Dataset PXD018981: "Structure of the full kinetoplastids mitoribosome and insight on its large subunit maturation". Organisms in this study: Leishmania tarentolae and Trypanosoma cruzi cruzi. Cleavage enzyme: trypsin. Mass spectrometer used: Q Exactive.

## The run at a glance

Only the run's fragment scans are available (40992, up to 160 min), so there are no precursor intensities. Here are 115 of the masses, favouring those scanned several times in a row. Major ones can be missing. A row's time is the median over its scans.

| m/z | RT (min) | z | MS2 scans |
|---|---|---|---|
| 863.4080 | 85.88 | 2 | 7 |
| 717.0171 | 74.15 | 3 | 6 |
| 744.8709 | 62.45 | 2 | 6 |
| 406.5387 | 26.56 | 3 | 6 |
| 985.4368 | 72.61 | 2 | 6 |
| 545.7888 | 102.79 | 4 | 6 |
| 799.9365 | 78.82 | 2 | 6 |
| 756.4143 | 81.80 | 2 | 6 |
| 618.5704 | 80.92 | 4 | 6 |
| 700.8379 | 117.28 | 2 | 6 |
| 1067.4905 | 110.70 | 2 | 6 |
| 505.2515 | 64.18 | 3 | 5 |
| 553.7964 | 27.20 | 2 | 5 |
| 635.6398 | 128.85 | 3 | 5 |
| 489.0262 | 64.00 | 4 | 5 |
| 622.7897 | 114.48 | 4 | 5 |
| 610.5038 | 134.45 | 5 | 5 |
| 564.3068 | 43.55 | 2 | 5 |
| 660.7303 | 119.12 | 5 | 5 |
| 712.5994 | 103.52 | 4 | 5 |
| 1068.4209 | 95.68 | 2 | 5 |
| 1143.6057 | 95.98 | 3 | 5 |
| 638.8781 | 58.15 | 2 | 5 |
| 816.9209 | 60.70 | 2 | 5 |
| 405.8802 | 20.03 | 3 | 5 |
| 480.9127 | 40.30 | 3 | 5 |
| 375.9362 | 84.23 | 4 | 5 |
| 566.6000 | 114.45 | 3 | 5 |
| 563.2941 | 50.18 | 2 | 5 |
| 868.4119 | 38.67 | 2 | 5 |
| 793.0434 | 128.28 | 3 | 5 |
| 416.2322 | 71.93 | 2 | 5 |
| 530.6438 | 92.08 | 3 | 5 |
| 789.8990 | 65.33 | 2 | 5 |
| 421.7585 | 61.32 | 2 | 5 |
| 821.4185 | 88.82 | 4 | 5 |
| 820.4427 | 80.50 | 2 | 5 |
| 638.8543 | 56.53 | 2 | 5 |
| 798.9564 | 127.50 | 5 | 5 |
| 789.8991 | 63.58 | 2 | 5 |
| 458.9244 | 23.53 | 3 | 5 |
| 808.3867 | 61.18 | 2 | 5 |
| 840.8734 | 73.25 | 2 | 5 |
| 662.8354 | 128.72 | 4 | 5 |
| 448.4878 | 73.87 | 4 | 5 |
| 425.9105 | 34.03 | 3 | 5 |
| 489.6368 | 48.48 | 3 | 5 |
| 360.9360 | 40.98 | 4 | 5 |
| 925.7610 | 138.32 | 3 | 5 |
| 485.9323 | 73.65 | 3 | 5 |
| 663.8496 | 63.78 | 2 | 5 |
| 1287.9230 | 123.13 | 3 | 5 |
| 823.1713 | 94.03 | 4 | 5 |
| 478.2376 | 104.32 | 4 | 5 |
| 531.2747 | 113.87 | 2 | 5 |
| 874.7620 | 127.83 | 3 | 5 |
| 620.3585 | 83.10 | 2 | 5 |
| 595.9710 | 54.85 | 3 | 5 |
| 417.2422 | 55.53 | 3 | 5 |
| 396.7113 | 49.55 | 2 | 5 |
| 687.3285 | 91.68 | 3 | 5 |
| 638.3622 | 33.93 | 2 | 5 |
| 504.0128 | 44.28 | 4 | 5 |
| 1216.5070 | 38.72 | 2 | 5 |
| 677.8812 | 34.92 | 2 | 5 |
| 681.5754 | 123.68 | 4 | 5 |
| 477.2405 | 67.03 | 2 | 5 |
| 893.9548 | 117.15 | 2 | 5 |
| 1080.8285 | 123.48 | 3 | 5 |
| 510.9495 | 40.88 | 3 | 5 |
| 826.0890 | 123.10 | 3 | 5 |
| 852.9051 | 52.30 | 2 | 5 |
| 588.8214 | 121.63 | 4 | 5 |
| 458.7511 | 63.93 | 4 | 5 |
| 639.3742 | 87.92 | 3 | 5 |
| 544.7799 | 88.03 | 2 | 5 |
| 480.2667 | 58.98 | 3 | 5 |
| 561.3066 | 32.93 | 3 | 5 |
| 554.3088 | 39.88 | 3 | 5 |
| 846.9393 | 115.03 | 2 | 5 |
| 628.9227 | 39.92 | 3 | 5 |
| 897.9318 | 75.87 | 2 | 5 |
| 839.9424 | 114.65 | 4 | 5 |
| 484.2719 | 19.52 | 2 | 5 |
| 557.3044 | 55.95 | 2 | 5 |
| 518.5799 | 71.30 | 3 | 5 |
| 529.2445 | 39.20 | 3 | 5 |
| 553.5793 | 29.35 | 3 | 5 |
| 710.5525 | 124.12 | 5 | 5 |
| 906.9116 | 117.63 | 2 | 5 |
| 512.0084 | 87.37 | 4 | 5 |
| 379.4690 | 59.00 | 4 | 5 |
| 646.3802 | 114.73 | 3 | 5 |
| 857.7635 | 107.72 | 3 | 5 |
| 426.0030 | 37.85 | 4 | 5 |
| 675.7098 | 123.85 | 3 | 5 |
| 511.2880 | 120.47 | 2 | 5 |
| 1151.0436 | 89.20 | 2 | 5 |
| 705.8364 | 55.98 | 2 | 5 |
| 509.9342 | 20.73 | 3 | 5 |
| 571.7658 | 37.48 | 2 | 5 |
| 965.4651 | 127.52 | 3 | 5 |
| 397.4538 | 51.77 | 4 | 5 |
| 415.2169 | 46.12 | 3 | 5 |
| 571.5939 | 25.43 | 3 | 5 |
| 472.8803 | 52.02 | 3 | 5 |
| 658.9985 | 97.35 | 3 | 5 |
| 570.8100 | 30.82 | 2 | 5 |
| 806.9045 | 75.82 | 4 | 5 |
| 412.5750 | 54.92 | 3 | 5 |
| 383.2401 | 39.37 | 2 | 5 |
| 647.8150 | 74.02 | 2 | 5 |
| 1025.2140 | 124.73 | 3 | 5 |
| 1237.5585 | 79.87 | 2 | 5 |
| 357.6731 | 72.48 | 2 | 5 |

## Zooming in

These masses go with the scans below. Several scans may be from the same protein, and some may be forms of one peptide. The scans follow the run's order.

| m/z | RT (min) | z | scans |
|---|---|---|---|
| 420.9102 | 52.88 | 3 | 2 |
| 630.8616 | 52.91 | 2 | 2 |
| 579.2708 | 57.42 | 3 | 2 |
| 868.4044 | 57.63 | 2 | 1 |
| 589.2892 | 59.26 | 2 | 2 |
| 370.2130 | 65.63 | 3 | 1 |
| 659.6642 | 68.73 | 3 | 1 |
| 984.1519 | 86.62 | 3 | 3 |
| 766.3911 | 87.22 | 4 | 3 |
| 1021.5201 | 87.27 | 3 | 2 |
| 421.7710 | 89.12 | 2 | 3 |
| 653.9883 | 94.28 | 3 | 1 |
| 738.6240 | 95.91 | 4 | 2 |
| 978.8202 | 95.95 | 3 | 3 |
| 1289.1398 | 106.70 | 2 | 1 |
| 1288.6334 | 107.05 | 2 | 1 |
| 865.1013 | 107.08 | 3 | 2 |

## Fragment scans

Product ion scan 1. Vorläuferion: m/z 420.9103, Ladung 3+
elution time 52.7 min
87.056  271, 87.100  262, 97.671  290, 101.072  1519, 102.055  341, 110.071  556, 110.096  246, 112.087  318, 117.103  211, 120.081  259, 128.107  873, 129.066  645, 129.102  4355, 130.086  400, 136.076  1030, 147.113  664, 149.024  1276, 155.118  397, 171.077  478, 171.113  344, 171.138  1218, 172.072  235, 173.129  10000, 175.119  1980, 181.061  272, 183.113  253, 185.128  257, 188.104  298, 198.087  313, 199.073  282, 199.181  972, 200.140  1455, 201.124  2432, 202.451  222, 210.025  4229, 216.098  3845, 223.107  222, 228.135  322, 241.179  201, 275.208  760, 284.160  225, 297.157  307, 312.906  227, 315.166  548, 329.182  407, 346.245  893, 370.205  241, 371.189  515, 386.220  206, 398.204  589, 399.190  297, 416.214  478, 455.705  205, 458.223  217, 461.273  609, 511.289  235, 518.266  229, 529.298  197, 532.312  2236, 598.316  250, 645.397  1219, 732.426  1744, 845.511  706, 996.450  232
Identified fragments:
m/z 173.129: a2
m/z 129.102: y1-H2O
m/z 216.098: int(TN)
m/z 201.124: b2
m/z 532.312: y5
m/z 732.426: y7
m/z 200.140: int(AK)
m/z 645.397: y6
m/z 346.245: y3
m/z 275.208: y2
m/z 845.511: y8
m/z 147.113: y1
m/z 461.273: y4
m/z 398.204: b4-H2O
m/z 315.166: int(VTN)
m/z 416.214: b4
m/z 329.182: int(TNL)
m/z 130.086: y1-NH3
m/z 228.135: int(NL)
m/z 198.087: int(TN-H2O)
m/z 297.157: int(VTN-H2O)
m/z 188.104: int(TN-CO)
m/z 399.190: b4-NH3
m/z 87.056: immonium N
m/z 185.128: int(IA)
m/z 183.113: b2-H2O
m/z 598.316: b6-H2O
m/z 511.289: b5-H2O
m/z 284.160: b3-H2O
m/z 529.298: b5
Rank 1: TVTNLSIADAKK
Confidence in the match: confident
Source protein: Ribosomal protein l7/l12-like protein (LtaPh_1401400, A0A640KCL6)

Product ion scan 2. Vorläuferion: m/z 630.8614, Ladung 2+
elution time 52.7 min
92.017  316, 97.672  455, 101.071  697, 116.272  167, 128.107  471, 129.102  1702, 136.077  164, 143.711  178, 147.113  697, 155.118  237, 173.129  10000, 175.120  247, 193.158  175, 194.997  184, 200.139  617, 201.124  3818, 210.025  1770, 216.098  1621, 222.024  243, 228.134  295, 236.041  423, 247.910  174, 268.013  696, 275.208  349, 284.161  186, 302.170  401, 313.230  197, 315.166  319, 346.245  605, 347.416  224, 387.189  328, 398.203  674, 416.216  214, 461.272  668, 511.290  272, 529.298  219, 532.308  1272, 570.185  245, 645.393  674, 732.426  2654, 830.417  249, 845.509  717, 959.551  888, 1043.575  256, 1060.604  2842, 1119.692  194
The same neutral mass as scan 1, in a different charge state and at about the same time. Shared peaks include that scan's y1, y2, y3, y4, y5, y6, y7 and y8.
Identified fragments:
m/z 173.129: a2
m/z 201.124: b2
m/z 1060.604: y10
m/z 732.426: y7
m/z 129.102: y1-H2O
m/z 216.098: int(TN)
m/z 532.308: y5
m/z 959.551: y9
m/z 845.509: y8
m/z 147.113: y1
m/z 398.203: b4-H2O
m/z 645.393: y6
m/z 461.272: y4
m/z 200.139: int(AK)
m/z 346.245: y3
m/z 302.170: b3
m/z 275.208: y2
m/z 387.189: int(SIAD)
m/z 315.166: int(VTN)
m/z 228.134: int(NL)
m/z 511.290: b5-H2O
m/z 1043.575: y10-NH3
m/z 529.298: b5
m/z 416.216: b4
m/z 284.161: b3-H2O
Rank 1: TVTNLSIADAKK
Confidence in the match: confident
Source protein: Ribosomal protein l7/l12-like protein (LtaPh_1401400, A0A640KCL6)

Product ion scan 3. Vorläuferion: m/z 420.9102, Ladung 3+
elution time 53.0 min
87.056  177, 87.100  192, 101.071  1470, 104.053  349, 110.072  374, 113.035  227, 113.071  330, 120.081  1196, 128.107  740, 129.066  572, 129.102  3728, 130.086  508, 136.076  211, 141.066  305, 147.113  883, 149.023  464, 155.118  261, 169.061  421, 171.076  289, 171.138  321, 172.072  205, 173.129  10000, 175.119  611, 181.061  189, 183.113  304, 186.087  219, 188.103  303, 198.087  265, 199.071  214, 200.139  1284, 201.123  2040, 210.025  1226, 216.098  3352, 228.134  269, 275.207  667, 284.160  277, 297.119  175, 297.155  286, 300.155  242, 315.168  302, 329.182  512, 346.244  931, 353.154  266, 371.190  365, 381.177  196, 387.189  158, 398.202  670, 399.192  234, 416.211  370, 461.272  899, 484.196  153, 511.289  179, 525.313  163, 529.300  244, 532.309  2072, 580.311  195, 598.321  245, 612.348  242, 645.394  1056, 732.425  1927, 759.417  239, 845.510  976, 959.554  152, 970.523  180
The same precursor as scan 1 and at about the same time. Shared peaks include scan 1's y1, y2, y3, y4, y5, y6, y7 and y8.
Identified fragments:
m/z 173.129: a2
m/z 129.102: y1-H2O
m/z 216.098: int(TN)
m/z 532.309: y5
m/z 201.123: b2
m/z 732.425: y7
m/z 200.139: int(AK)
m/z 645.394: y6
m/z 845.510: y8
m/z 346.244: y3
m/z 461.272: y4
m/z 147.113: y1
m/z 398.202: b4-H2O
m/z 275.207: y2
m/z 329.182: int(TNL)
m/z 130.086: y1-NH3
m/z 416.211: b4
m/z 371.190: int(IADA)
m/z 183.113: b2-H2O
m/z 188.103: int(TN-CO)
m/z 315.168: int(VTN)
m/z 297.155: int(VTN-H2O)
m/z 284.160: b3-H2O
m/z 228.134: int(NL)
m/z 198.087: int(TN-H2O)
m/z 598.321: b6-H2O
m/z 529.300: b5
m/z 300.155: int(IAD)
m/z 511.289: b5-H2O
m/z 87.056: immonium N
m/z 387.189: int(SIAD)
m/z 959.554: y9
Rank 1: TVTNLSIADAKK
Confidence in the match: confident
Source protein: Ribosomal protein l7/l12-like protein (LtaPh_1401400, A0A640KCL6)

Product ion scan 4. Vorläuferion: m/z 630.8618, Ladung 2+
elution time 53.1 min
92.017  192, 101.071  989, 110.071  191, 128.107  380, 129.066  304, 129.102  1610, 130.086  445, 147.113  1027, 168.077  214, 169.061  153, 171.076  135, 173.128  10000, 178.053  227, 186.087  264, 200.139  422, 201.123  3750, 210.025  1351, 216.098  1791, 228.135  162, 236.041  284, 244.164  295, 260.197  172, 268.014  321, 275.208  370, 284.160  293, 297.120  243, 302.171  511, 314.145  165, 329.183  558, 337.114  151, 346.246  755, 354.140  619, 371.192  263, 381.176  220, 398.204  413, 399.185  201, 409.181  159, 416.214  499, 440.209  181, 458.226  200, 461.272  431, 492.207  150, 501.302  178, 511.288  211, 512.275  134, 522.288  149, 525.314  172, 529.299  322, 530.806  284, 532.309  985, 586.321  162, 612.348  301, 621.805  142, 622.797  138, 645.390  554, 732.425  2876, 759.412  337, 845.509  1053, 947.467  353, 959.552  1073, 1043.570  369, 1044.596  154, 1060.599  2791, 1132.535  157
The same neutral mass as scan 1, in a different charge state and at about the same time. Shared peaks include that scan's y1, y2, y3, y4, y5, y6, y7 and y8.
Identified fragments:
m/z 173.128: a2
m/z 201.123: b2
m/z 732.425: y7
m/z 1060.599: y10
m/z 216.098: int(TN)
m/z 129.102: y1-H2O
m/z 959.552: y9
m/z 845.509: y8
m/z 147.113: y1
m/z 532.309: y5
m/z 346.246: y3
m/z 329.183: int(TNL)
m/z 645.390: y6
m/z 302.171: b3
m/z 416.214: b4
m/z 130.086: y1-NH3
m/z 461.272: y4
m/z 200.139: int(AK)
m/z 398.204: b4-H2O
m/z 275.208: y2
m/z 1043.570: y10-NH3
m/z 529.299: b5
m/z 284.160: b3-H2O
m/z 530.806: y10²⁺
m/z 371.192: int(IADA)
m/z 511.288: b5-H2O
m/z 399.185: b4-NH3
m/z 501.302: a5
m/z 228.135: int(NL)
m/z 522.288: y10-NH3²⁺
m/z 512.275: b5-NH3
Rank 1: TVTNLSIADAKK
Confidence in the match: confident
Source protein: Ribosomal protein l7/l12-like protein (LtaPh_1401400, A0A640KCL6)
Probably mixed in: QGQGMFSHQLK [z=2] - b2 186.087, y2 260.197, b3 314.145, y4 525.314, y5 612.348, y6 759.412

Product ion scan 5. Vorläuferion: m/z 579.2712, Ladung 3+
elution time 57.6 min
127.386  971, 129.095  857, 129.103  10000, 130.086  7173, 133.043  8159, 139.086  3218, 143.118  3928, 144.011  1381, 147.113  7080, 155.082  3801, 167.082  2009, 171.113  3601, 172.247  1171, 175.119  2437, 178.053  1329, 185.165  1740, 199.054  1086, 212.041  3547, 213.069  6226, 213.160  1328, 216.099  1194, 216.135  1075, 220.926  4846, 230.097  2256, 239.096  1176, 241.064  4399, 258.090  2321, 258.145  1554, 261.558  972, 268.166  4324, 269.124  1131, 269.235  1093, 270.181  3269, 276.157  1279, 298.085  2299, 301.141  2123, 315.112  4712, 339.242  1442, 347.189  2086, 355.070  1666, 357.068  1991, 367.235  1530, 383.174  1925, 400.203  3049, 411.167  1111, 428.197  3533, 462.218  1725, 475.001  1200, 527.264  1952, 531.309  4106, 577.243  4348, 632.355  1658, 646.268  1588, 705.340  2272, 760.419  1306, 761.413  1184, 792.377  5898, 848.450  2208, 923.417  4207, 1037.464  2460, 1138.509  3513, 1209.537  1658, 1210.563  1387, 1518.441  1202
Identified fragments:
m/z 129.103: y1-H2O
m/z 133.043: a1
m/z 130.086: y1-NH3
m/z 147.113: y1
m/z 792.377: y7
m/z 315.112: b3
m/z 577.243: y5
m/z 268.166: int(PGL)
m/z 923.417: y8
m/z 428.197: b4
m/z 1138.509: y10
m/z 270.181: int(GLV)
m/z 400.203: a4
m/z 1037.464: y9
m/z 258.090: b2
m/z 705.340: y6
m/z 230.097: a2
m/z 347.189: y3
m/z 527.264: b5
m/z 462.218: y4
m/z 1209.537: y11
m/z 258.145: y2-H2O
m/z 367.235: int(PGLV)
m/z 276.157: y2
Rank 1: C[Carbamidomethyl]PGLVATNMSKDDAEK
Confidence in the match: confident
Source protein: Ribosomal protein l7/l12-like protein (LtaPh_1401400, A0A640KCL6)

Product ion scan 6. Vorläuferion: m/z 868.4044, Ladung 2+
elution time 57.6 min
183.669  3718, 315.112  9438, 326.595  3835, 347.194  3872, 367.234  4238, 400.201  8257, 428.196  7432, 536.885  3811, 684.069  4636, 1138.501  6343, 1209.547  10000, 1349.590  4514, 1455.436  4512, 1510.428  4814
Same neutral mass as scan 5, in a different charge state and at about the same time. The peaks in common include scan 5's b3, b4, y3, y10 and y11.
Identified fragments:
m/z 1209.547: y11
m/z 315.112: b3
m/z 400.201: a4
m/z 428.196: b4
m/z 1138.501: y10
m/z 367.234: int(PGLV)
m/z 347.194: y3
Rank 1: C[Carbamidomethyl]PGLVATNMSKDDAEK
Confidence in the match: probable
Source protein: Ribosomal protein l7/l12-like protein (LtaPh_1401400, A0A640KCL6)

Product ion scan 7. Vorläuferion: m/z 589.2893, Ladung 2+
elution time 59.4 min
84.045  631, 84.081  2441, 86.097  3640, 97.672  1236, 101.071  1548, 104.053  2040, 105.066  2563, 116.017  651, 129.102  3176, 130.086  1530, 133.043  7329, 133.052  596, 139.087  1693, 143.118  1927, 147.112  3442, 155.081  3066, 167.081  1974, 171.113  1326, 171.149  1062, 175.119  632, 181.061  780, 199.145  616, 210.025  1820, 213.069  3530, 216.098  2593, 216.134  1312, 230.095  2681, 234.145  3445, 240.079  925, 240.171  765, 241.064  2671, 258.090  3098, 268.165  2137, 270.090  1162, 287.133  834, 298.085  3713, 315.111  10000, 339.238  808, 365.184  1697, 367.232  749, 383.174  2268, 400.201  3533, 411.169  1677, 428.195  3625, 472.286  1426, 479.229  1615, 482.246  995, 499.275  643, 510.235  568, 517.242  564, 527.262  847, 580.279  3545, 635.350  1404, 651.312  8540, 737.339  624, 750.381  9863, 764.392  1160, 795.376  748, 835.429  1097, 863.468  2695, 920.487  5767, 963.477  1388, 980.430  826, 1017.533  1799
Relative to scan 5, the neutral mass is about 558.23 Da lighter. Recurring here: scan 5's b2, b3, b4, b5 and y1. Shifted by that mass: that scan's y7 to 234.145 (y2 here), y8 to 365.184 (y3 here), y9 to 479.229 (y4 here), y10 to 580.279 (y5 here), y11 to 651.312 (y6 here).
Identified fragments:
m/z 315.111: b3
m/z 750.381: y7
m/z 651.312: y6
m/z 133.043: a1
m/z 920.487: y9
m/z 86.097: immonium L/I
m/z 428.195: b4
m/z 580.279: y5
m/z 400.201: a4
m/z 234.145: y2
m/z 147.112: y1
m/z 129.102: y1-H2O
m/z 258.090: b2
m/z 155.081: int(PG)
m/z 863.468: y8
m/z 230.095: a2
m/z 84.081: immonium K-NH3
m/z 268.165: int(PGL)
m/z 104.053: immonium M
m/z 143.118: int(GL-CO)
m/z 1017.533: y10
m/z 365.184: y3
m/z 479.229: y4
m/z 130.086: y1-NH3
m/z 171.113: int(GL)
m/z 216.134: y2-H2O
m/z 240.079: b2-H2O
m/z 527.262: b5
m/z 287.133: int(ATN)
m/z 367.232: int(PGLV)
m/z 795.376: b8-H2O
Rank 1: C[Carbamidomethyl]PGLVATNMSK
Confidence in the match: confident
Source protein: Ribosomal protein l7/l12-like protein (LtaPh_1401400, A0A640KCL6)
Probably mixed in: SQQAEYPSLR [z=2] - y1 175.119, b2 216.098, y4 472.286, y5 635.350, y6 764.392, y7 835.429

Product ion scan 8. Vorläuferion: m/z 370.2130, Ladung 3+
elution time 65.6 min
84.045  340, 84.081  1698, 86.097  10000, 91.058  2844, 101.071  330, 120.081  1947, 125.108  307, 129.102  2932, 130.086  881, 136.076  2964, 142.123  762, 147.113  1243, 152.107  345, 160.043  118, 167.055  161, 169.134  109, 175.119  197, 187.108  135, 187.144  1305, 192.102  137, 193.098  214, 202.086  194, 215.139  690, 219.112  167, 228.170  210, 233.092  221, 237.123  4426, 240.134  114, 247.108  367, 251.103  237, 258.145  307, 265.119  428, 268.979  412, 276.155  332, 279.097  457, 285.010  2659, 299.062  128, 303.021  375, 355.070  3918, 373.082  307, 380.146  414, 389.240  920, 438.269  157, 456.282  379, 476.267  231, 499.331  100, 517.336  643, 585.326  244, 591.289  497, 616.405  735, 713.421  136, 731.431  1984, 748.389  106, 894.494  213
Identified fragments:
m/z 86.097: immonium L/I
m/z 237.123: int(TY-CO)
m/z 136.076: immonium Y
m/z 129.102: y1-H2O
m/z 731.431: y6
m/z 84.081: immonium K-NH3
m/z 187.144: a2
m/z 147.113: y1
m/z 389.240: y3
m/z 130.086: y1-NH3
m/z 616.405: y5
m/z 215.139: b2
m/z 517.336: y4
m/z 279.097: int(YD)
m/z 265.119: int(TY)
m/z 380.146: int(TYD)
m/z 456.282: int(DVKL)
m/z 247.108: int(TY-H2O)
m/z 84.045: immonium E-H2O
m/z 276.155: y2
m/z 258.145: y2-H2O
m/z 251.103: int(YD-CO)
m/z 894.494: y7
m/z 228.170: int(VK)
m/z 713.421: y6-H2O
Rank 1: LTYDVKLEK
Confidence in the match: confident
Source protein: Ribosomal protein l7/l12-like protein (LtaPh_1401400, A0A640KCL6)

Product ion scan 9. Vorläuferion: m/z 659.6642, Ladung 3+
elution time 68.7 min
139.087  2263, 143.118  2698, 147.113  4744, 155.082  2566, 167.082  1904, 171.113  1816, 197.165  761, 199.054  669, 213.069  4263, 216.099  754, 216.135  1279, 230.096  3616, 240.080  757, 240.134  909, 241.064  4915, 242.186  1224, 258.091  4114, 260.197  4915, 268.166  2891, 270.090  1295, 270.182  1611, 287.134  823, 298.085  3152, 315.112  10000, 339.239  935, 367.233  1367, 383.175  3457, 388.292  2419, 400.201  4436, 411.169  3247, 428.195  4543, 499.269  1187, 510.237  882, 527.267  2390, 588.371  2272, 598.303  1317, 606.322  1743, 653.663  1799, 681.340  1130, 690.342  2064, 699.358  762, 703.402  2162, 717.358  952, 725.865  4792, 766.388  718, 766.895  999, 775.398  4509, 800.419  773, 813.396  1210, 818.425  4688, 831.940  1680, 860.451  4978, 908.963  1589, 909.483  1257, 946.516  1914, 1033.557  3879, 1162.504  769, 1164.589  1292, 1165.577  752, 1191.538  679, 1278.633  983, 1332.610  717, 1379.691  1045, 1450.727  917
Relative to scan 6, the neutral mass is about 241.18 Da heavier. The peaks in common include that scan's b3 and b4. Shifted by that mass: scan 6's y3 to 588.371 (y5 here), y10 to 1379.691 (y12 here), y11 to 1450.727 (y13 here).
Identified fragments:
m/z 315.112: b3
m/z 860.451: y16²⁺
m/z 260.197: y2
m/z 725.865: y13²⁺
m/z 147.113: y1
m/z 818.425: y7
m/z 428.195: b4
m/z 775.398: y14²⁺
m/z 400.201: a4
m/z 258.091: b2
m/z 1033.557: y9
m/z 230.096: a2
m/z 268.166: int(PGL)
m/z 143.118: int(GL-CO)
m/z 155.082: int(PG)
m/z 388.292: y3
m/z 527.267: b5
m/z 588.371: y5
m/z 703.402: y6
m/z 690.342: y12²⁺
m/z 946.516: y8
m/z 171.113: int(GL)
m/z 653.663: precursor-H2O³⁺
m/z 606.322: y17³⁺
m/z 831.940: y15²⁺
m/z 270.182: int(GLV)
m/z 367.233: int(PGLV)
m/z 598.303: b6
m/z 1164.589: y10
m/z 216.135: int(SK)
m/z 242.186: y2-H2O
m/z 813.396: b8
m/z 499.269: a5
m/z 681.340: b7-H2O
m/z 1379.691: y12
m/z 766.895: y14-NH3²⁺
m/z 1278.633: y11
m/z 717.358: y13-NH3²⁺
m/z 1450.727: y13
m/z 287.134: int(ATN)
m/z 800.419: y7-H2O
m/z 699.358: b7
m/z 240.080: b2-H2O
m/z 216.099: int(TN)
m/z 766.388: y14-H2O²⁺
Rank 1: C[Carbamidomethyl]PGLVATNMSKDDAEKLK
Confidence in the match: confident
Source protein: Ribosomal protein l7/l12-like protein (LtaPh_1401400, A0A640KCL6)

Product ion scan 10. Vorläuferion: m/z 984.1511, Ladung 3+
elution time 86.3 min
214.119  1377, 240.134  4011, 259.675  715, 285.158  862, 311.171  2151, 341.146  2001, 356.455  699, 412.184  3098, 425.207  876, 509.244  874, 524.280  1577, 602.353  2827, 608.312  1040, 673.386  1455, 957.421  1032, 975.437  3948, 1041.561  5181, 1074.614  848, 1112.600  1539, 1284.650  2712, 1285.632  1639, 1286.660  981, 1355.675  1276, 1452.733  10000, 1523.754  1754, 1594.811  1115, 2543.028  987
Identified fragments:
m/z 1452.733: y15
m/z 1041.561: y10
m/z 240.134: int(APA)
m/z 975.437: b12
m/z 412.184: int(PAGDA)
m/z 602.353: y5
m/z 1284.650: y13
m/z 311.171: int(APAA)
m/z 341.146: int(PAGD)
m/z 1523.754: y16
m/z 1112.600: y11
m/z 673.386: y6
m/z 214.119: int(AAA)
m/z 1355.675: y14
m/z 1594.811: y17
m/z 608.312: b9-H2O
m/z 957.421: b12-H2O
m/z 509.244: b8-H2O
m/z 285.158: b4
Rank 1: GLGGGGGAVMM[Oxidation]APAAAAAAPAGDAPAAEAPKTEK
Confidence in the match: possible
Competing matches: GLGGGGGAVM[Oxidation]MAPAAAAAAPAGDAPAAEAPKTEK, possible
The peaks do not settle the modification site.
Source protein: Ribosomal protein l7/l12-like protein (LtaPh_1401400, A0A640KCL6)

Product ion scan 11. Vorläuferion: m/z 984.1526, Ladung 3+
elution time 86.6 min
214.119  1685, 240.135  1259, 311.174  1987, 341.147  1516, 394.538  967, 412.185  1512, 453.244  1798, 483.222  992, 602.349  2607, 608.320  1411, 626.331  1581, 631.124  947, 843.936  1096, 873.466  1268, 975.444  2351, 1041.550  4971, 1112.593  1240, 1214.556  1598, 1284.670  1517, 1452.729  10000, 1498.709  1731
Identified fragments:
m/z 1452.729: y15
m/z 1041.550: y10
m/z 602.349: y5
m/z 975.444: b12
m/z 453.244: int(PAAAAA)
m/z 1498.709: b19
m/z 214.119: int(AAA)
m/z 1214.556: b15
m/z 626.331: b9
m/z 341.147: int(PAGD)
m/z 412.185: int(PAGDA)
m/z 608.320: b9-H2O
m/z 873.466: y8
m/z 240.135: int(APA)
m/z 1112.593: y11
Rank 1: GLGGGGGAVMM[Oxidation]APAAAAAAPAGDAPAAEAPKTEK
Confidence in the match: possible
Competing matches: GLGGGGGAVM[Oxidation]MAPAAAAAAPAGDAPAAEAPKTEK, unlikely
The peaks do not settle the modification site.
Source protein: Ribosomal protein l7/l12-like protein (LtaPh_1401400, A0A640KCL6), if the peptide is right

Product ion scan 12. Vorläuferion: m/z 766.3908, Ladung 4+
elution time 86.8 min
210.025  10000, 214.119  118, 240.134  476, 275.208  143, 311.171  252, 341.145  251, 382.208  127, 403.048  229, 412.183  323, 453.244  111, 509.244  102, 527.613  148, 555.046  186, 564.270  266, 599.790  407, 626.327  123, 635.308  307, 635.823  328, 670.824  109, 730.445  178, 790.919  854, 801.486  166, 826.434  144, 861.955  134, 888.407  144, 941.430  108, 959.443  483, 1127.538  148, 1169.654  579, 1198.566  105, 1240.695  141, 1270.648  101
Identified fragments:
m/z 790.919: y16²⁺
m/z 1169.654: y11
m/z 959.443: b12
m/z 240.134: int(APA)
m/z 412.183: int(PAGDA)
m/z 311.171: int(APAA)
m/z 341.145: int(PAGD)
m/z 730.445: y6
m/z 801.486: y7
m/z 1127.538: b14
m/z 527.613: y16³⁺
m/z 826.434: y17²⁺
m/z 888.407: b11
m/z 275.208: y2
m/z 1240.695: y12
m/z 861.955: y18²⁺
m/z 382.208: int(PAAAA)
m/z 626.327: b9
m/z 214.119: int(AAA)
m/z 453.244: int(PAAAAA)
m/z 941.430: b12-H2O
m/z 1198.566: b15
m/z 509.244: b8-H2O
Rank 1: GLGGGGGAVMMAPAAAAAAPAGDAPAAEAPKTEKK
Confidence in the match: probable
Source protein: Ribosomal protein l7/l12-like protein (LtaPh_1401400, A0A640KCL6)

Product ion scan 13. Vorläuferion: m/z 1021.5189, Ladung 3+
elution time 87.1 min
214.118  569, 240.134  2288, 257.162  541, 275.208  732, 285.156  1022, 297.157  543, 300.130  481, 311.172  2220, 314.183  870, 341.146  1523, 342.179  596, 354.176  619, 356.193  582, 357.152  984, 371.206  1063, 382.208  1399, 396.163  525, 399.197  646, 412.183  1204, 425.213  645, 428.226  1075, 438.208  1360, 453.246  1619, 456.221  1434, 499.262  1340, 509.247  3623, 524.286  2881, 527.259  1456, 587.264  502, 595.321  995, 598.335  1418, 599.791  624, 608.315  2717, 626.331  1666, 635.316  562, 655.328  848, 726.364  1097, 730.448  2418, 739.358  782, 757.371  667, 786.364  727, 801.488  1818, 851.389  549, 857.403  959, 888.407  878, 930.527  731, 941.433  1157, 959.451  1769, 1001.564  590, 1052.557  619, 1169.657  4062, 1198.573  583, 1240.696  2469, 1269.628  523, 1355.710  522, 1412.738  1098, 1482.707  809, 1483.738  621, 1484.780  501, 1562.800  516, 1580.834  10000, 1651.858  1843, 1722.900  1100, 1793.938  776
Same neutral mass as scan 12, at another charge and at about the same time. The peaks in common include scan 12's b11, b12, b15, y2, y6, y7, y11 and y12.
Identified fragments:
m/z 1580.834: y16
m/z 1169.657: y11
m/z 509.247: b8-H2O
m/z 608.315: b9-H2O
m/z 1240.696: y12
m/z 730.448: y6
m/z 240.134: int(APA)
m/z 311.172: int(APAA)
m/z 1651.858: y17
m/z 801.488: y7
m/z 959.451: b12
m/z 626.331: b9
m/z 453.246: int(PAAAAA)
m/z 341.146: int(PAGD)
m/z 527.259: b8
m/z 456.221: b7
m/z 598.335: a9
m/z 382.208: int(PAAAA)
m/z 438.208: b7-H2O
m/z 499.262: a8
m/z 412.183: int(PAGDA)
m/z 941.433: b12-H2O
m/z 1722.900: y18
m/z 1412.738: y14
m/z 428.226: a7
m/z 371.206: a6
m/z 285.156: b4
m/z 888.407: b11
m/z 314.183: a5
m/z 1482.707: b19
m/z 739.358: b10-H2O
m/z 1793.938: y19
m/z 275.208: y2
m/z 930.527: y8
m/z 757.371: b10
m/z 399.197: b6
m/z 1052.557: y23²⁺
m/z 342.179: b5
m/z 1001.564: y9
m/z 1198.573: b15
m/z 214.118: int(AAA)
m/z 297.157: int(APAG)
m/z 257.162: a4
m/z 1269.628: b16
m/z 1355.710: y13
m/z 1562.800: y16-H2O
Rank 1: GLGGGGGAVMMAPAAAAAAPAGDAPAAEAPKTEKK
Confidence in the match: confident
Source protein: Ribosomal protein l7/l12-like protein (LtaPh_1401400, A0A640KCL6)

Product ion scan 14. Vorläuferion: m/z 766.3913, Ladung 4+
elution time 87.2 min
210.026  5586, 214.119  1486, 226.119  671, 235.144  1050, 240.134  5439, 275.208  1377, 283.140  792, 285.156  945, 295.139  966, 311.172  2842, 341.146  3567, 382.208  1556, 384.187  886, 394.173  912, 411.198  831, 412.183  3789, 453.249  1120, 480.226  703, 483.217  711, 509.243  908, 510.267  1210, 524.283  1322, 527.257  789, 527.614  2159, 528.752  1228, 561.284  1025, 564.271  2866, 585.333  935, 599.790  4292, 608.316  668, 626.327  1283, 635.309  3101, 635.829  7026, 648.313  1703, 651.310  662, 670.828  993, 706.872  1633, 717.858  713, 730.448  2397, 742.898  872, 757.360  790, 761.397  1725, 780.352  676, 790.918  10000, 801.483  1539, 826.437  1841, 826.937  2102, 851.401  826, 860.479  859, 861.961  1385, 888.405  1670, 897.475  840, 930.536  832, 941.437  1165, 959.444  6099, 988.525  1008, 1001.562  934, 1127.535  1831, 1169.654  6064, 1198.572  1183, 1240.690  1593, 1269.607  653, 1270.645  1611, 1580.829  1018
The same neutral mass as scan 13, at another charge and at about the same time. Shared peaks include scan 13's b16, y2, y6, y7, y9, y11, y12 and y16.
Identified fragments:
m/z 790.918: y16²⁺
m/z 959.444: b12
m/z 1169.654: y11
m/z 240.134: int(APA)
m/z 412.183: int(PAGDA)
m/z 341.146: int(PAGD)
m/z 311.172: int(APAA)
m/z 730.448: y6
m/z 527.614: y16³⁺
m/z 826.937: y17²⁺+i
m/z 826.437: y17²⁺
m/z 1127.535: b14
m/z 888.405: b11
m/z 706.872: y14²⁺
m/z 1240.690: y12
m/z 382.208: int(PAAAA)
m/z 801.483: y7
m/z 214.119: int(AAA)
m/z 861.961: y18²⁺
m/z 275.208: y2
m/z 626.327: b9
m/z 1198.572: b15
m/z 941.437: b12-H2O
m/z 453.249: int(PAAAAA)
m/z 1580.829: y16
m/z 285.156: b4
m/z 585.333: y11²⁺
m/z 1001.562: y9
m/z 509.243: b8-H2O
m/z 897.475: y19²⁺
m/z 757.360: b10
m/z 527.257: b8
m/z 226.119: int(PAG)
m/z 608.316: b9-H2O
m/z 1269.607: b16
Rank 1: GLGGGGGAVMMAPAAAAAAPAGDAPAAEAPKTEKK
Confidence in the match: confident
Source protein: Ribosomal protein l7/l12-like protein (LtaPh_1401400, A0A640KCL6)

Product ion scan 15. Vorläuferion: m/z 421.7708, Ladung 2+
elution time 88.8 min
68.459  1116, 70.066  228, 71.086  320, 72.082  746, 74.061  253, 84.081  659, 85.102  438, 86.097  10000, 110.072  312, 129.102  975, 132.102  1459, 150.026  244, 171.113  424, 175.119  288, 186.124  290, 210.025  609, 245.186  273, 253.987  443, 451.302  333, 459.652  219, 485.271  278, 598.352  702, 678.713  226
Identified fragments:
m/z 86.097: immonium L/I
m/z 132.102: y1
m/z 72.082: immonium V
m/z 598.352: b6
m/z 84.081: immonium K-NH3
m/z 171.113: b2
m/z 451.302: b5-H2O
m/z 245.186: y2
Rank 1: LGAKVELL
Confidence in the match: probable
Source protein: Ribosomal protein l7/l12-like protein (LtaPh_1401400, A0A640KCL6)

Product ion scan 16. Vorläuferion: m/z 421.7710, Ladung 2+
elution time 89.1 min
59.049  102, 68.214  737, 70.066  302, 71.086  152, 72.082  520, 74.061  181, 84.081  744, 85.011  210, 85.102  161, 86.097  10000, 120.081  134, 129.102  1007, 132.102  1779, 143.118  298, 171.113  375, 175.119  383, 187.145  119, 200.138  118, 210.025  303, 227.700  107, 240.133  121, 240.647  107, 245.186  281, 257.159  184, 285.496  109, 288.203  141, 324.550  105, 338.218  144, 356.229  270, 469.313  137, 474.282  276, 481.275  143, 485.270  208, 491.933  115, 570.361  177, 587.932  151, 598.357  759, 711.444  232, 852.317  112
Same precursor as scan 15 and at about the same time. The peaks in common include that scan's b2, b6, y1 and y2.
Identified fragments:
m/z 86.097: immonium L/I
m/z 132.102: y1
m/z 598.357: b6
m/z 84.081: immonium K-NH3
m/z 72.082: immonium V
m/z 171.113: b2
m/z 143.118: a2
m/z 245.186: y2
m/z 356.229: b7²⁺
m/z 711.444: b7
m/z 257.159: int(GAK)
m/z 570.361: a6
m/z 469.313: b5
m/z 200.138: int(AK)
Rank 1: LGAKVELL
Confidence in the match: probable
Source protein: Ribosomal protein l7/l12-like protein (LtaPh_1401400, A0A640KCL6)

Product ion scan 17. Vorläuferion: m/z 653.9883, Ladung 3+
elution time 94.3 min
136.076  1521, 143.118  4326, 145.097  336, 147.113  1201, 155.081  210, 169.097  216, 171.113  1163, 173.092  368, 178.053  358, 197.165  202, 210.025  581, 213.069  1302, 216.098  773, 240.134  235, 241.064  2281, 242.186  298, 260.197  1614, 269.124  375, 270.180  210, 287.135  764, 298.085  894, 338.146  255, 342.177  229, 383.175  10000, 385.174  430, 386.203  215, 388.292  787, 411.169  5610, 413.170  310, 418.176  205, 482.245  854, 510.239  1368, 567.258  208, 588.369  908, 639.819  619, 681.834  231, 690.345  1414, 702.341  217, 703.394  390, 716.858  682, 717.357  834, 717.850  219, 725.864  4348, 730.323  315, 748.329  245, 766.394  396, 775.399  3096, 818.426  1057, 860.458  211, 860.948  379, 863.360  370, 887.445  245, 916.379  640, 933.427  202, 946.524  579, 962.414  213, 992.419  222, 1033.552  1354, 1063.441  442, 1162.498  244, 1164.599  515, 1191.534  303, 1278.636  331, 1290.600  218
Against scan 9, this peptide measures about 17.03 Da lighter. Recurring here: scan 9's y8, y9, y10, y11, y12²⁺, y13²⁺, y14²⁺ and y16²⁺. Shifted by that mass: scan 9's b2 to 241.064, b3 to 298.085, b4 to 411.169, b5 to 510.239.
Identified fragments:
m/z 383.175: a4
m/z 411.169: b4
m/z 725.864: y13²⁺
m/z 143.118: int(GL-CO)
m/z 775.399: y14²⁺
m/z 241.064: b2
m/z 260.197: y2
m/z 690.345: y12²⁺
m/z 510.239: b5
m/z 1033.552: y9
m/z 213.069: a2
m/z 147.113: y1
m/z 171.113: int(GL)
m/z 818.426: y7
m/z 588.369: y5
m/z 298.085: b3
m/z 482.245: a5
m/z 717.357: y13-NH3²⁺
m/z 388.292: y3
m/z 216.098: int(TN)
m/z 287.135: int(ATN)
m/z 716.858: y13-H2O²⁺
m/z 639.819: y11²⁺
m/z 946.524: y8
m/z 1164.599: y10
m/z 766.394: y14-H2O²⁺
m/z 703.394: y6
m/z 269.124: int(ATN-H2O)
m/z 173.092: int(AT)
m/z 145.097: int(AT-CO)
m/z 1278.636: y11
m/z 242.186: y2-H2O
m/z 681.834: y12-NH3²⁺
m/z 386.203: int(VATN)
m/z 860.458: y16²⁺
m/z 155.081: int(PG)
m/z 270.180: int(GLV)
m/z 418.176: int(ATNM)
Rank 1: C[Pyro-carbamidomethyl]PGLVATNMSKDDAEKLK
Confidence in the match: likely
Source protein: Ribosomal protein l7/l12-like protein (LtaPh_1401400, A0A640KCL6), if the peptide is right

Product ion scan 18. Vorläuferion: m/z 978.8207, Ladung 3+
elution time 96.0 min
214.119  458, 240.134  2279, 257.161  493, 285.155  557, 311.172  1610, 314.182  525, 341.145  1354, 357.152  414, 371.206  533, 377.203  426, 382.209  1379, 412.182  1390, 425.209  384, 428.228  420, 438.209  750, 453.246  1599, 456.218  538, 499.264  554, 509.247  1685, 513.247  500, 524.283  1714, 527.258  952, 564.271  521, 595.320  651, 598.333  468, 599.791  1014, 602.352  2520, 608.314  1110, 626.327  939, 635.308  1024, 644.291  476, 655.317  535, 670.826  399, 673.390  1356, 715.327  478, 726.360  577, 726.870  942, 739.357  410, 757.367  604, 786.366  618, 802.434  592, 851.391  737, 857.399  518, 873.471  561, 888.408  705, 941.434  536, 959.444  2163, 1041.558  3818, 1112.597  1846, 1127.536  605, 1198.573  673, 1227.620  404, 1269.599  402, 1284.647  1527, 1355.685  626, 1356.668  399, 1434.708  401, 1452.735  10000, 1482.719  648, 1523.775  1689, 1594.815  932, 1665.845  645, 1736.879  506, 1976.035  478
Against scan 12, this peptide measures about 128.09 Da lighter. Recurring here: scan 12's b9, b11, b12, b14 and b15. Shifted by that mass, divided by the ion's charge: that scan's y6 to 602.352 (y5 here), y7 to 673.390 (y6 here), y11 to 1041.558 (y10 here), y12 to 1112.597 (y11 here), y16²⁺ to 726.870 (y15²⁺ here).
Identified fragments:
m/z 1452.735: y15
m/z 1041.558: y10
m/z 602.352: y5
m/z 240.134: int(APA)
m/z 959.444: b12
m/z 1112.597: y11
m/z 1523.775: y16
m/z 509.247: b8-H2O
m/z 311.172: int(APAA)
m/z 453.246: int(PAAAAA)
m/z 1284.647: y13
m/z 412.182: int(PAGDA)
m/z 382.209: int(PAAAA)
m/z 673.390: y6
m/z 341.145: int(PAGD)
m/z 608.314: b9-H2O
m/z 527.258: b8
m/z 726.870: y15²⁺
m/z 626.327: b9
m/z 1594.815: y17
m/z 438.209: b7-H2O
m/z 888.408: b11
m/z 1198.573: b15
m/z 1482.719: b19
m/z 1665.845: y18
m/z 1355.685: y14
m/z 1127.536: b14
m/z 757.367: b10
m/z 802.434: y7
m/z 873.471: y8
m/z 285.155: b4
m/z 499.264: a8
m/z 456.218: b7
m/z 941.434: b12-H2O
m/z 1736.879: y19
m/z 257.161: a4
m/z 598.333: a9
m/z 214.119: int(AAA)
m/z 377.203: y3
m/z 428.228: y8-H2O²⁺
m/z 739.357: b10-H2O
m/z 1227.620: y12
m/z 1269.599: b16
Rank 1: GLGGGGGAVMMAPAAAAAAPAGDAPAAEAPKTEK
Confidence in the match: confident
Source protein: Ribosomal protein l7/l12-like protein (LtaPh_1401400, A0A640KCL6)

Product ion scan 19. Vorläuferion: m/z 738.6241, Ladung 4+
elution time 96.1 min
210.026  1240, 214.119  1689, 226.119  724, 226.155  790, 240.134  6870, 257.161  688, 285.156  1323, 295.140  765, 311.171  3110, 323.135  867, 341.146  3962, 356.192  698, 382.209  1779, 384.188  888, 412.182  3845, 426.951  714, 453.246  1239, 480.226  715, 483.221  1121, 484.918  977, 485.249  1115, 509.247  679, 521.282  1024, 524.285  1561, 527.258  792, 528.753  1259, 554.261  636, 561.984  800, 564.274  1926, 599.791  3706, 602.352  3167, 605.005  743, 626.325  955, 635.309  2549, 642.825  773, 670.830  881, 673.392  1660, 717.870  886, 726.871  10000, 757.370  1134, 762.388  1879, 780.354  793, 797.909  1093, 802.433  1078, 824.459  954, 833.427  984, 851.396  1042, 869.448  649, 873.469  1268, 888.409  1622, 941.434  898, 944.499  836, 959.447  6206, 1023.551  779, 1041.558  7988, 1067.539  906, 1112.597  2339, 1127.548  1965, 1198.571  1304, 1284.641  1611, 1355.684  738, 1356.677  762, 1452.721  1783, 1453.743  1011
Identified fragments:
m/z 726.871: y15²⁺
m/z 1041.558: y10
m/z 240.134: int(AAP)
m/z 959.447: b12
m/z 341.146: int(PAGD)
m/z 412.182: int(PAGDA)
m/z 602.352: y5
m/z 311.171: int(AAAP)
m/z 1112.597: y11
m/z 762.388: y16²⁺
m/z 1452.721: y15
m/z 214.119: int(AAA)
m/z 673.392: y6
m/z 888.409: b11
m/z 1284.641: y13
m/z 285.156: b4
m/z 873.469: y8
m/z 757.370: b10
m/z 485.249: y15³⁺+i
m/z 797.909: y17²⁺
m/z 802.433: y7
m/z 521.282: y10²⁺
m/z 833.427: y18²⁺
m/z 484.918: y15³⁺
m/z 626.325: b9
m/z 941.434: b12-H2O
m/z 717.870: y15-H2O²⁺
m/z 944.499: y9
m/z 527.258: b8
m/z 226.155: int(PK)
m/z 1023.551: y10-H2O
m/z 642.825: y13²⁺
m/z 1356.677: y14+i
m/z 1355.684: y14
m/z 226.119: int(PAG)
m/z 257.161: a4
m/z 509.247: b8-H2O
Rank 1: GLGGGGGAVMMAP[Oxidation]AAAAAAPAGDAPAAEAPKTEK as its M+1 isotope
Confidence in the match: likely
Competing matches: GLGGGGGAVMM[Oxidation]APAAAAAAPAGDAPAAEAPKTEK as its M+1 isotope, unlikely
The peaks do not settle the modification site.
Source protein: Ribosomal protein l7/l12-like protein (LtaPh_1401400, A0A640KCL6)

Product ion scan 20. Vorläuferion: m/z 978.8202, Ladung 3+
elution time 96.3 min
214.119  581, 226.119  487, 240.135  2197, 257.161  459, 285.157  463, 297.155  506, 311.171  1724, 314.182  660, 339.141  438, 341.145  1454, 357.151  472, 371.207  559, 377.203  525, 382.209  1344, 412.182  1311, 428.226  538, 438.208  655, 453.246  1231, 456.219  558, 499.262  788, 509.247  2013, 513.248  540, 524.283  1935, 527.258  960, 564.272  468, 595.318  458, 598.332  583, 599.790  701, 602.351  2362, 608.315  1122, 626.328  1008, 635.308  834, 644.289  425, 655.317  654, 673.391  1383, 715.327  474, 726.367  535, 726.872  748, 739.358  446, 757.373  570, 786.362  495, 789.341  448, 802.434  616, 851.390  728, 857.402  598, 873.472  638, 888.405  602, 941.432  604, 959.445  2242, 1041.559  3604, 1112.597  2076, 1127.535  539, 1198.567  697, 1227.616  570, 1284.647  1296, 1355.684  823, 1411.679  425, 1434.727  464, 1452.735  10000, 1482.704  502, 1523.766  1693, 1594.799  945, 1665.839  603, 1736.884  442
Same precursor as scan 18 and at about the same time. Shared peaks include scan 18's y13, y14, y15, y15²⁺, y16, y17, y18 and y19.
Identified fragments:
m/z 1452.735: y15
m/z 1041.559: y10
m/z 602.351: y5
m/z 959.445: b12
m/z 240.135: int(APA)
m/z 1112.597: y11
m/z 509.247: b8-H2O
m/z 311.171: int(APAA)
m/z 1523.766: y16
m/z 341.145: int(PAGD)
m/z 673.391: y6
m/z 382.209: int(PAAAA)
m/z 412.182: int(PAGDA)
m/z 1284.647: y13
m/z 453.246: int(PAAAAA)
m/z 608.315: b9-H2O
m/z 626.328: b9
m/z 527.258: b8
m/z 1594.799: y17
m/z 1355.684: y14
m/z 499.262: a8
m/z 726.872: y15²⁺
m/z 1198.567: b15
m/z 438.208: b7-H2O
m/z 873.472: y8
m/z 802.434: y7
m/z 941.432: b12-H2O
m/z 1665.839: y18
m/z 888.405: b11
m/z 598.332: a9
m/z 214.119: int(AAA)
m/z 1227.616: y12
m/z 757.373: b10
m/z 456.219: b7
m/z 1127.535: b14
m/z 428.226: y8-H2O²⁺
m/z 377.203: y3
m/z 297.155: int(APAG)
m/z 1482.704: b19
m/z 226.119: int(PAG)
m/z 1434.727: y15-H2O
m/z 285.157: b4
m/z 257.161: a4
m/z 739.358: b10-H2O
m/z 1736.884: y19
m/z 1411.679: b18
Rank 1: GLGGGGGAVMMAPAAAAAAPAGDAPAAEAPKTEK
Confidence in the match: confident
Source protein: Ribosomal protein l7/l12-like protein (LtaPh_1401400, A0A640KCL6)

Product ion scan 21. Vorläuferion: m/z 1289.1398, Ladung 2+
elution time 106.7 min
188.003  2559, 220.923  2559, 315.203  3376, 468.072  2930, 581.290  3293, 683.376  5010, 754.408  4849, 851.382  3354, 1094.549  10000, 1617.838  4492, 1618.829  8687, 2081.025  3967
Identified fragments:
m/z 1094.549: y12
m/z 1618.829: y19+i
m/z 683.376: y7
m/z 754.408: y8
m/z 1617.838: y19
m/z 315.203: y3
Rank 1: GLGGGGGAVMMAPAAAAAAPAGDAPAAEAPK as its M+1 isotope
Confidence in the match: possible
Source protein: Ribosomal protein l7/l12-like protein (LtaPh_1401400, A0A640KCL6), if the peptide is right

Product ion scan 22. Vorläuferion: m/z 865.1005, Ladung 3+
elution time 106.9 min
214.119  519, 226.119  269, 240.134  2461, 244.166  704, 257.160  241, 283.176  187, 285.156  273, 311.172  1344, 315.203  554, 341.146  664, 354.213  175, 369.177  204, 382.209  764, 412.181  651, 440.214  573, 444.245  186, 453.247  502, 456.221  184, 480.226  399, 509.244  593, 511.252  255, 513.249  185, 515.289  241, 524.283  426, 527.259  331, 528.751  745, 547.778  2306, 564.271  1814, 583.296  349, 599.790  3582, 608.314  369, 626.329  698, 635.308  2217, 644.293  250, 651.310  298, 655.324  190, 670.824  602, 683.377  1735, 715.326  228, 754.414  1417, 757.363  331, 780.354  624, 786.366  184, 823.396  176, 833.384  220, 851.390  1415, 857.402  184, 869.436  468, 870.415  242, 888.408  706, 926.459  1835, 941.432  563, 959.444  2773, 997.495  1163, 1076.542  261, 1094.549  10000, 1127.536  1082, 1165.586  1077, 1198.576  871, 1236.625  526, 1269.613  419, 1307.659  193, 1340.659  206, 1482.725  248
Identified fragments:
m/z 1094.549: y12
m/z 959.444: b12
m/z 240.134: int(AAP)
m/z 547.778: y12²⁺
m/z 926.459: y10
m/z 683.377: y7
m/z 754.414: y8
m/z 311.172: int(AAAP)
m/z 997.495: y11
m/z 1165.586: y13
m/z 888.408: b11
m/z 244.166: y2
m/z 626.329: b9
m/z 341.146: int(PAGD)
m/z 412.181: int(PAGDA)
m/z 509.244: b8-H2O
m/z 440.214: int(PAAEA)
m/z 941.432: b12-H2O
m/z 315.203: y3
m/z 1236.625: y14
m/z 214.119: int(AAA)
m/z 869.436: y9
m/z 608.314: b9-H2O
m/z 583.296: y13²⁺
m/z 757.363: b10
m/z 527.259: b8
m/z 285.156: b4
m/z 226.119: int(PAG)
m/z 1076.542: y12-H2O
m/z 257.160: a4
m/z 369.177: int(PAAE)
m/z 1307.659: y15
m/z 444.245: y4
m/z 456.221: b7
Rank 1: GLGGGGGAVMMAP[Oxidation]AAAAAAPAGDAPAAEAPK as its M+1 isotope
Confidence in the match: probable
Source protein: Ribosomal protein l7/l12-like protein (LtaPh_1401400, A0A640KCL6)

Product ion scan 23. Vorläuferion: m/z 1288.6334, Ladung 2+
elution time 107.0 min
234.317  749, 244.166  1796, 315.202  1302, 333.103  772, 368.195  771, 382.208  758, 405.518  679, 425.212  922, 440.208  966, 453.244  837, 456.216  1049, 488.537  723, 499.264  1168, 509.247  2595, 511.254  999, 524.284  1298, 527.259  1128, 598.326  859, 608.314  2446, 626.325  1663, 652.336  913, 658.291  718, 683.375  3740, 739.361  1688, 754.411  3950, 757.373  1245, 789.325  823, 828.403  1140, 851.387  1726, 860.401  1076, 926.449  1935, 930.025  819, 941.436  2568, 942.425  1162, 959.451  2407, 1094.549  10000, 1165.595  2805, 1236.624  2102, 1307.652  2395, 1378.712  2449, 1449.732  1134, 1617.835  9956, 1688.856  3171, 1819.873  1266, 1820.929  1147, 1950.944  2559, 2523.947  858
Against scan 20, the neutral mass is about 358.19 Da lighter. Shared peaks include scan 20's b7, b8, b9, b10 and b12. Moved by the same mass: that scan's y5 to 244.166 (y2 here), y6 to 315.202 (y3 here), y10 to 683.375 (y7 here), y11 to 754.411 (y8 here), y13 to 926.449 (y10 here).
Identified fragments:
m/z 1094.549: y12
m/z 1617.835: y19
m/z 754.411: y8
m/z 683.375: y7
m/z 1688.856: y20
m/z 1165.595: y13
m/z 509.247: b8-H2O
m/z 941.436: b12-H2O
m/z 1950.944: y22
m/z 1378.712: y16
m/z 608.314: b9-H2O
m/z 959.451: b12
m/z 1307.652: y15
m/z 1236.624: y14
m/z 926.449: y10
m/z 244.166: y2
m/z 739.361: b10-H2O
m/z 626.325: b9
m/z 315.202: y3
m/z 1819.873: y21
m/z 757.373: b10
m/z 499.264: a8
m/z 1449.732: y17
m/z 527.259: b8
m/z 456.216: b7
m/z 453.244: int(PAAAAA)
m/z 382.208: int(PAAAA)
Rank 1: GLGGGGGAVMMAPAAAAAAPAGDAPAAEAPK
Confidence in the match: confident
Source protein: Ribosomal protein l7/l12-like protein (LtaPh_1401400, A0A640KCL6)

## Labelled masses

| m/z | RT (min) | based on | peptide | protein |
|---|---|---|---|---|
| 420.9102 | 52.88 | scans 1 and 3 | TVTNLSIADAKK | Ribosomal protein l7/l12-like protein (A0A640KCL6) |
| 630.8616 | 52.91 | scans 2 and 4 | TVTNLSIADAKK | Ribosomal protein l7/l12-like protein (A0A640KCL6) |
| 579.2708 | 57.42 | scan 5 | C[Carbamidomethyl]PGLVATNMSKDDAEK | Ribosomal protein l7/l12-like protein (A0A640KCL6) |
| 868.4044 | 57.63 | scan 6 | C[Carbamidomethyl]PGLVATNMSKDDAEK | Ribosomal protein l7/l12-like protein (A0A640KCL6) |
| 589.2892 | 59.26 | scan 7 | C[Carbamidomethyl]PGLVATNMSK | Ribosomal protein l7/l12-like protein (A0A640KCL6) |
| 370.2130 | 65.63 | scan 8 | LTYDVKLEK | Ribosomal protein l7/l12-like protein (A0A640KCL6) |
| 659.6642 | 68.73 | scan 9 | C[Carbamidomethyl]PGLVATNMSKDDAEKLK | Ribosomal protein l7/l12-like protein (A0A640KCL6) |
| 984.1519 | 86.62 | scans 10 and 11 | GLGGGGGAVMM[Oxidation]APAAAAAAPAGDAPAAEAPKTEK (site uncertain) | Ribosomal protein l7/l12-like protein (A0A640KCL6) |
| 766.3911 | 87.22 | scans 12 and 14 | GLGGGGGAVMMAPAAAAAAPAGDAPAAEAPKTEKK | Ribosomal protein l7/l12-like protein (A0A640KCL6) |
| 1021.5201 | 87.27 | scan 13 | GLGGGGGAVMMAPAAAAAAPAGDAPAAEAPKTEKK | Ribosomal protein l7/l12-like protein (A0A640KCL6) |
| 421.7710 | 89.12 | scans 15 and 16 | LGAKVELL | Ribosomal protein l7/l12-like protein (A0A640KCL6) |
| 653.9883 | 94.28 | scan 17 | C[Pyro-carbamidomethyl]PGLVATNMSKDDAEKLK (uncertain) | Ribosomal protein l7/l12-like protein (A0A640KCL6), if the peptide is right |
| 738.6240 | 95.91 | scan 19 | GLGGGGGAVMMAP[Oxidation]AAAAAAPAGDAPAAEAPKTEK as its M+1 isotope (site uncertain) | Ribosomal protein l7/l12-like protein (A0A640KCL6) |
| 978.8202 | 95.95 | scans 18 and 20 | GLGGGGGAVMMAPAAAAAAPAGDAPAAEAPKTEK | Ribosomal protein l7/l12-like protein (A0A640KCL6) |
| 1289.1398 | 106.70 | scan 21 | GLGGGGGAVMMAPAAAAAAPAGDAPAAEAPK as its M+1 isotope (uncertain) | Ribosomal protein l7/l12-like protein (A0A640KCL6), if the peptide is right |
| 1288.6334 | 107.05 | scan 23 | GLGGGGGAVMMAPAAAAAAPAGDAPAAEAPK | Ribosomal protein l7/l12-like protein (A0A640KCL6) |
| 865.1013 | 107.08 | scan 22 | GLGGGGGAVMMAP[Oxidation]AAAAAAPAGDAPAAEAPK as its M+1 isotope | Ribosomal protein l7/l12-like protein (A0A640KCL6) |

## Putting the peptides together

- Scans 1, 2, 3, 4, 5, 6, 7, 8, 9, 10, 12, 13, 14, 15, 16, 18, 19, 20, 22 and 23: 9 peptides of Ribosomal protein l7/l12-like protein (LtaPh_1401400, A0A640KCL6). These scans cover residues 72-106, 111-119, 134-145, 150-167 and 173-180 of its 180 residues. Scans 11, 17 and 21 may belong here too.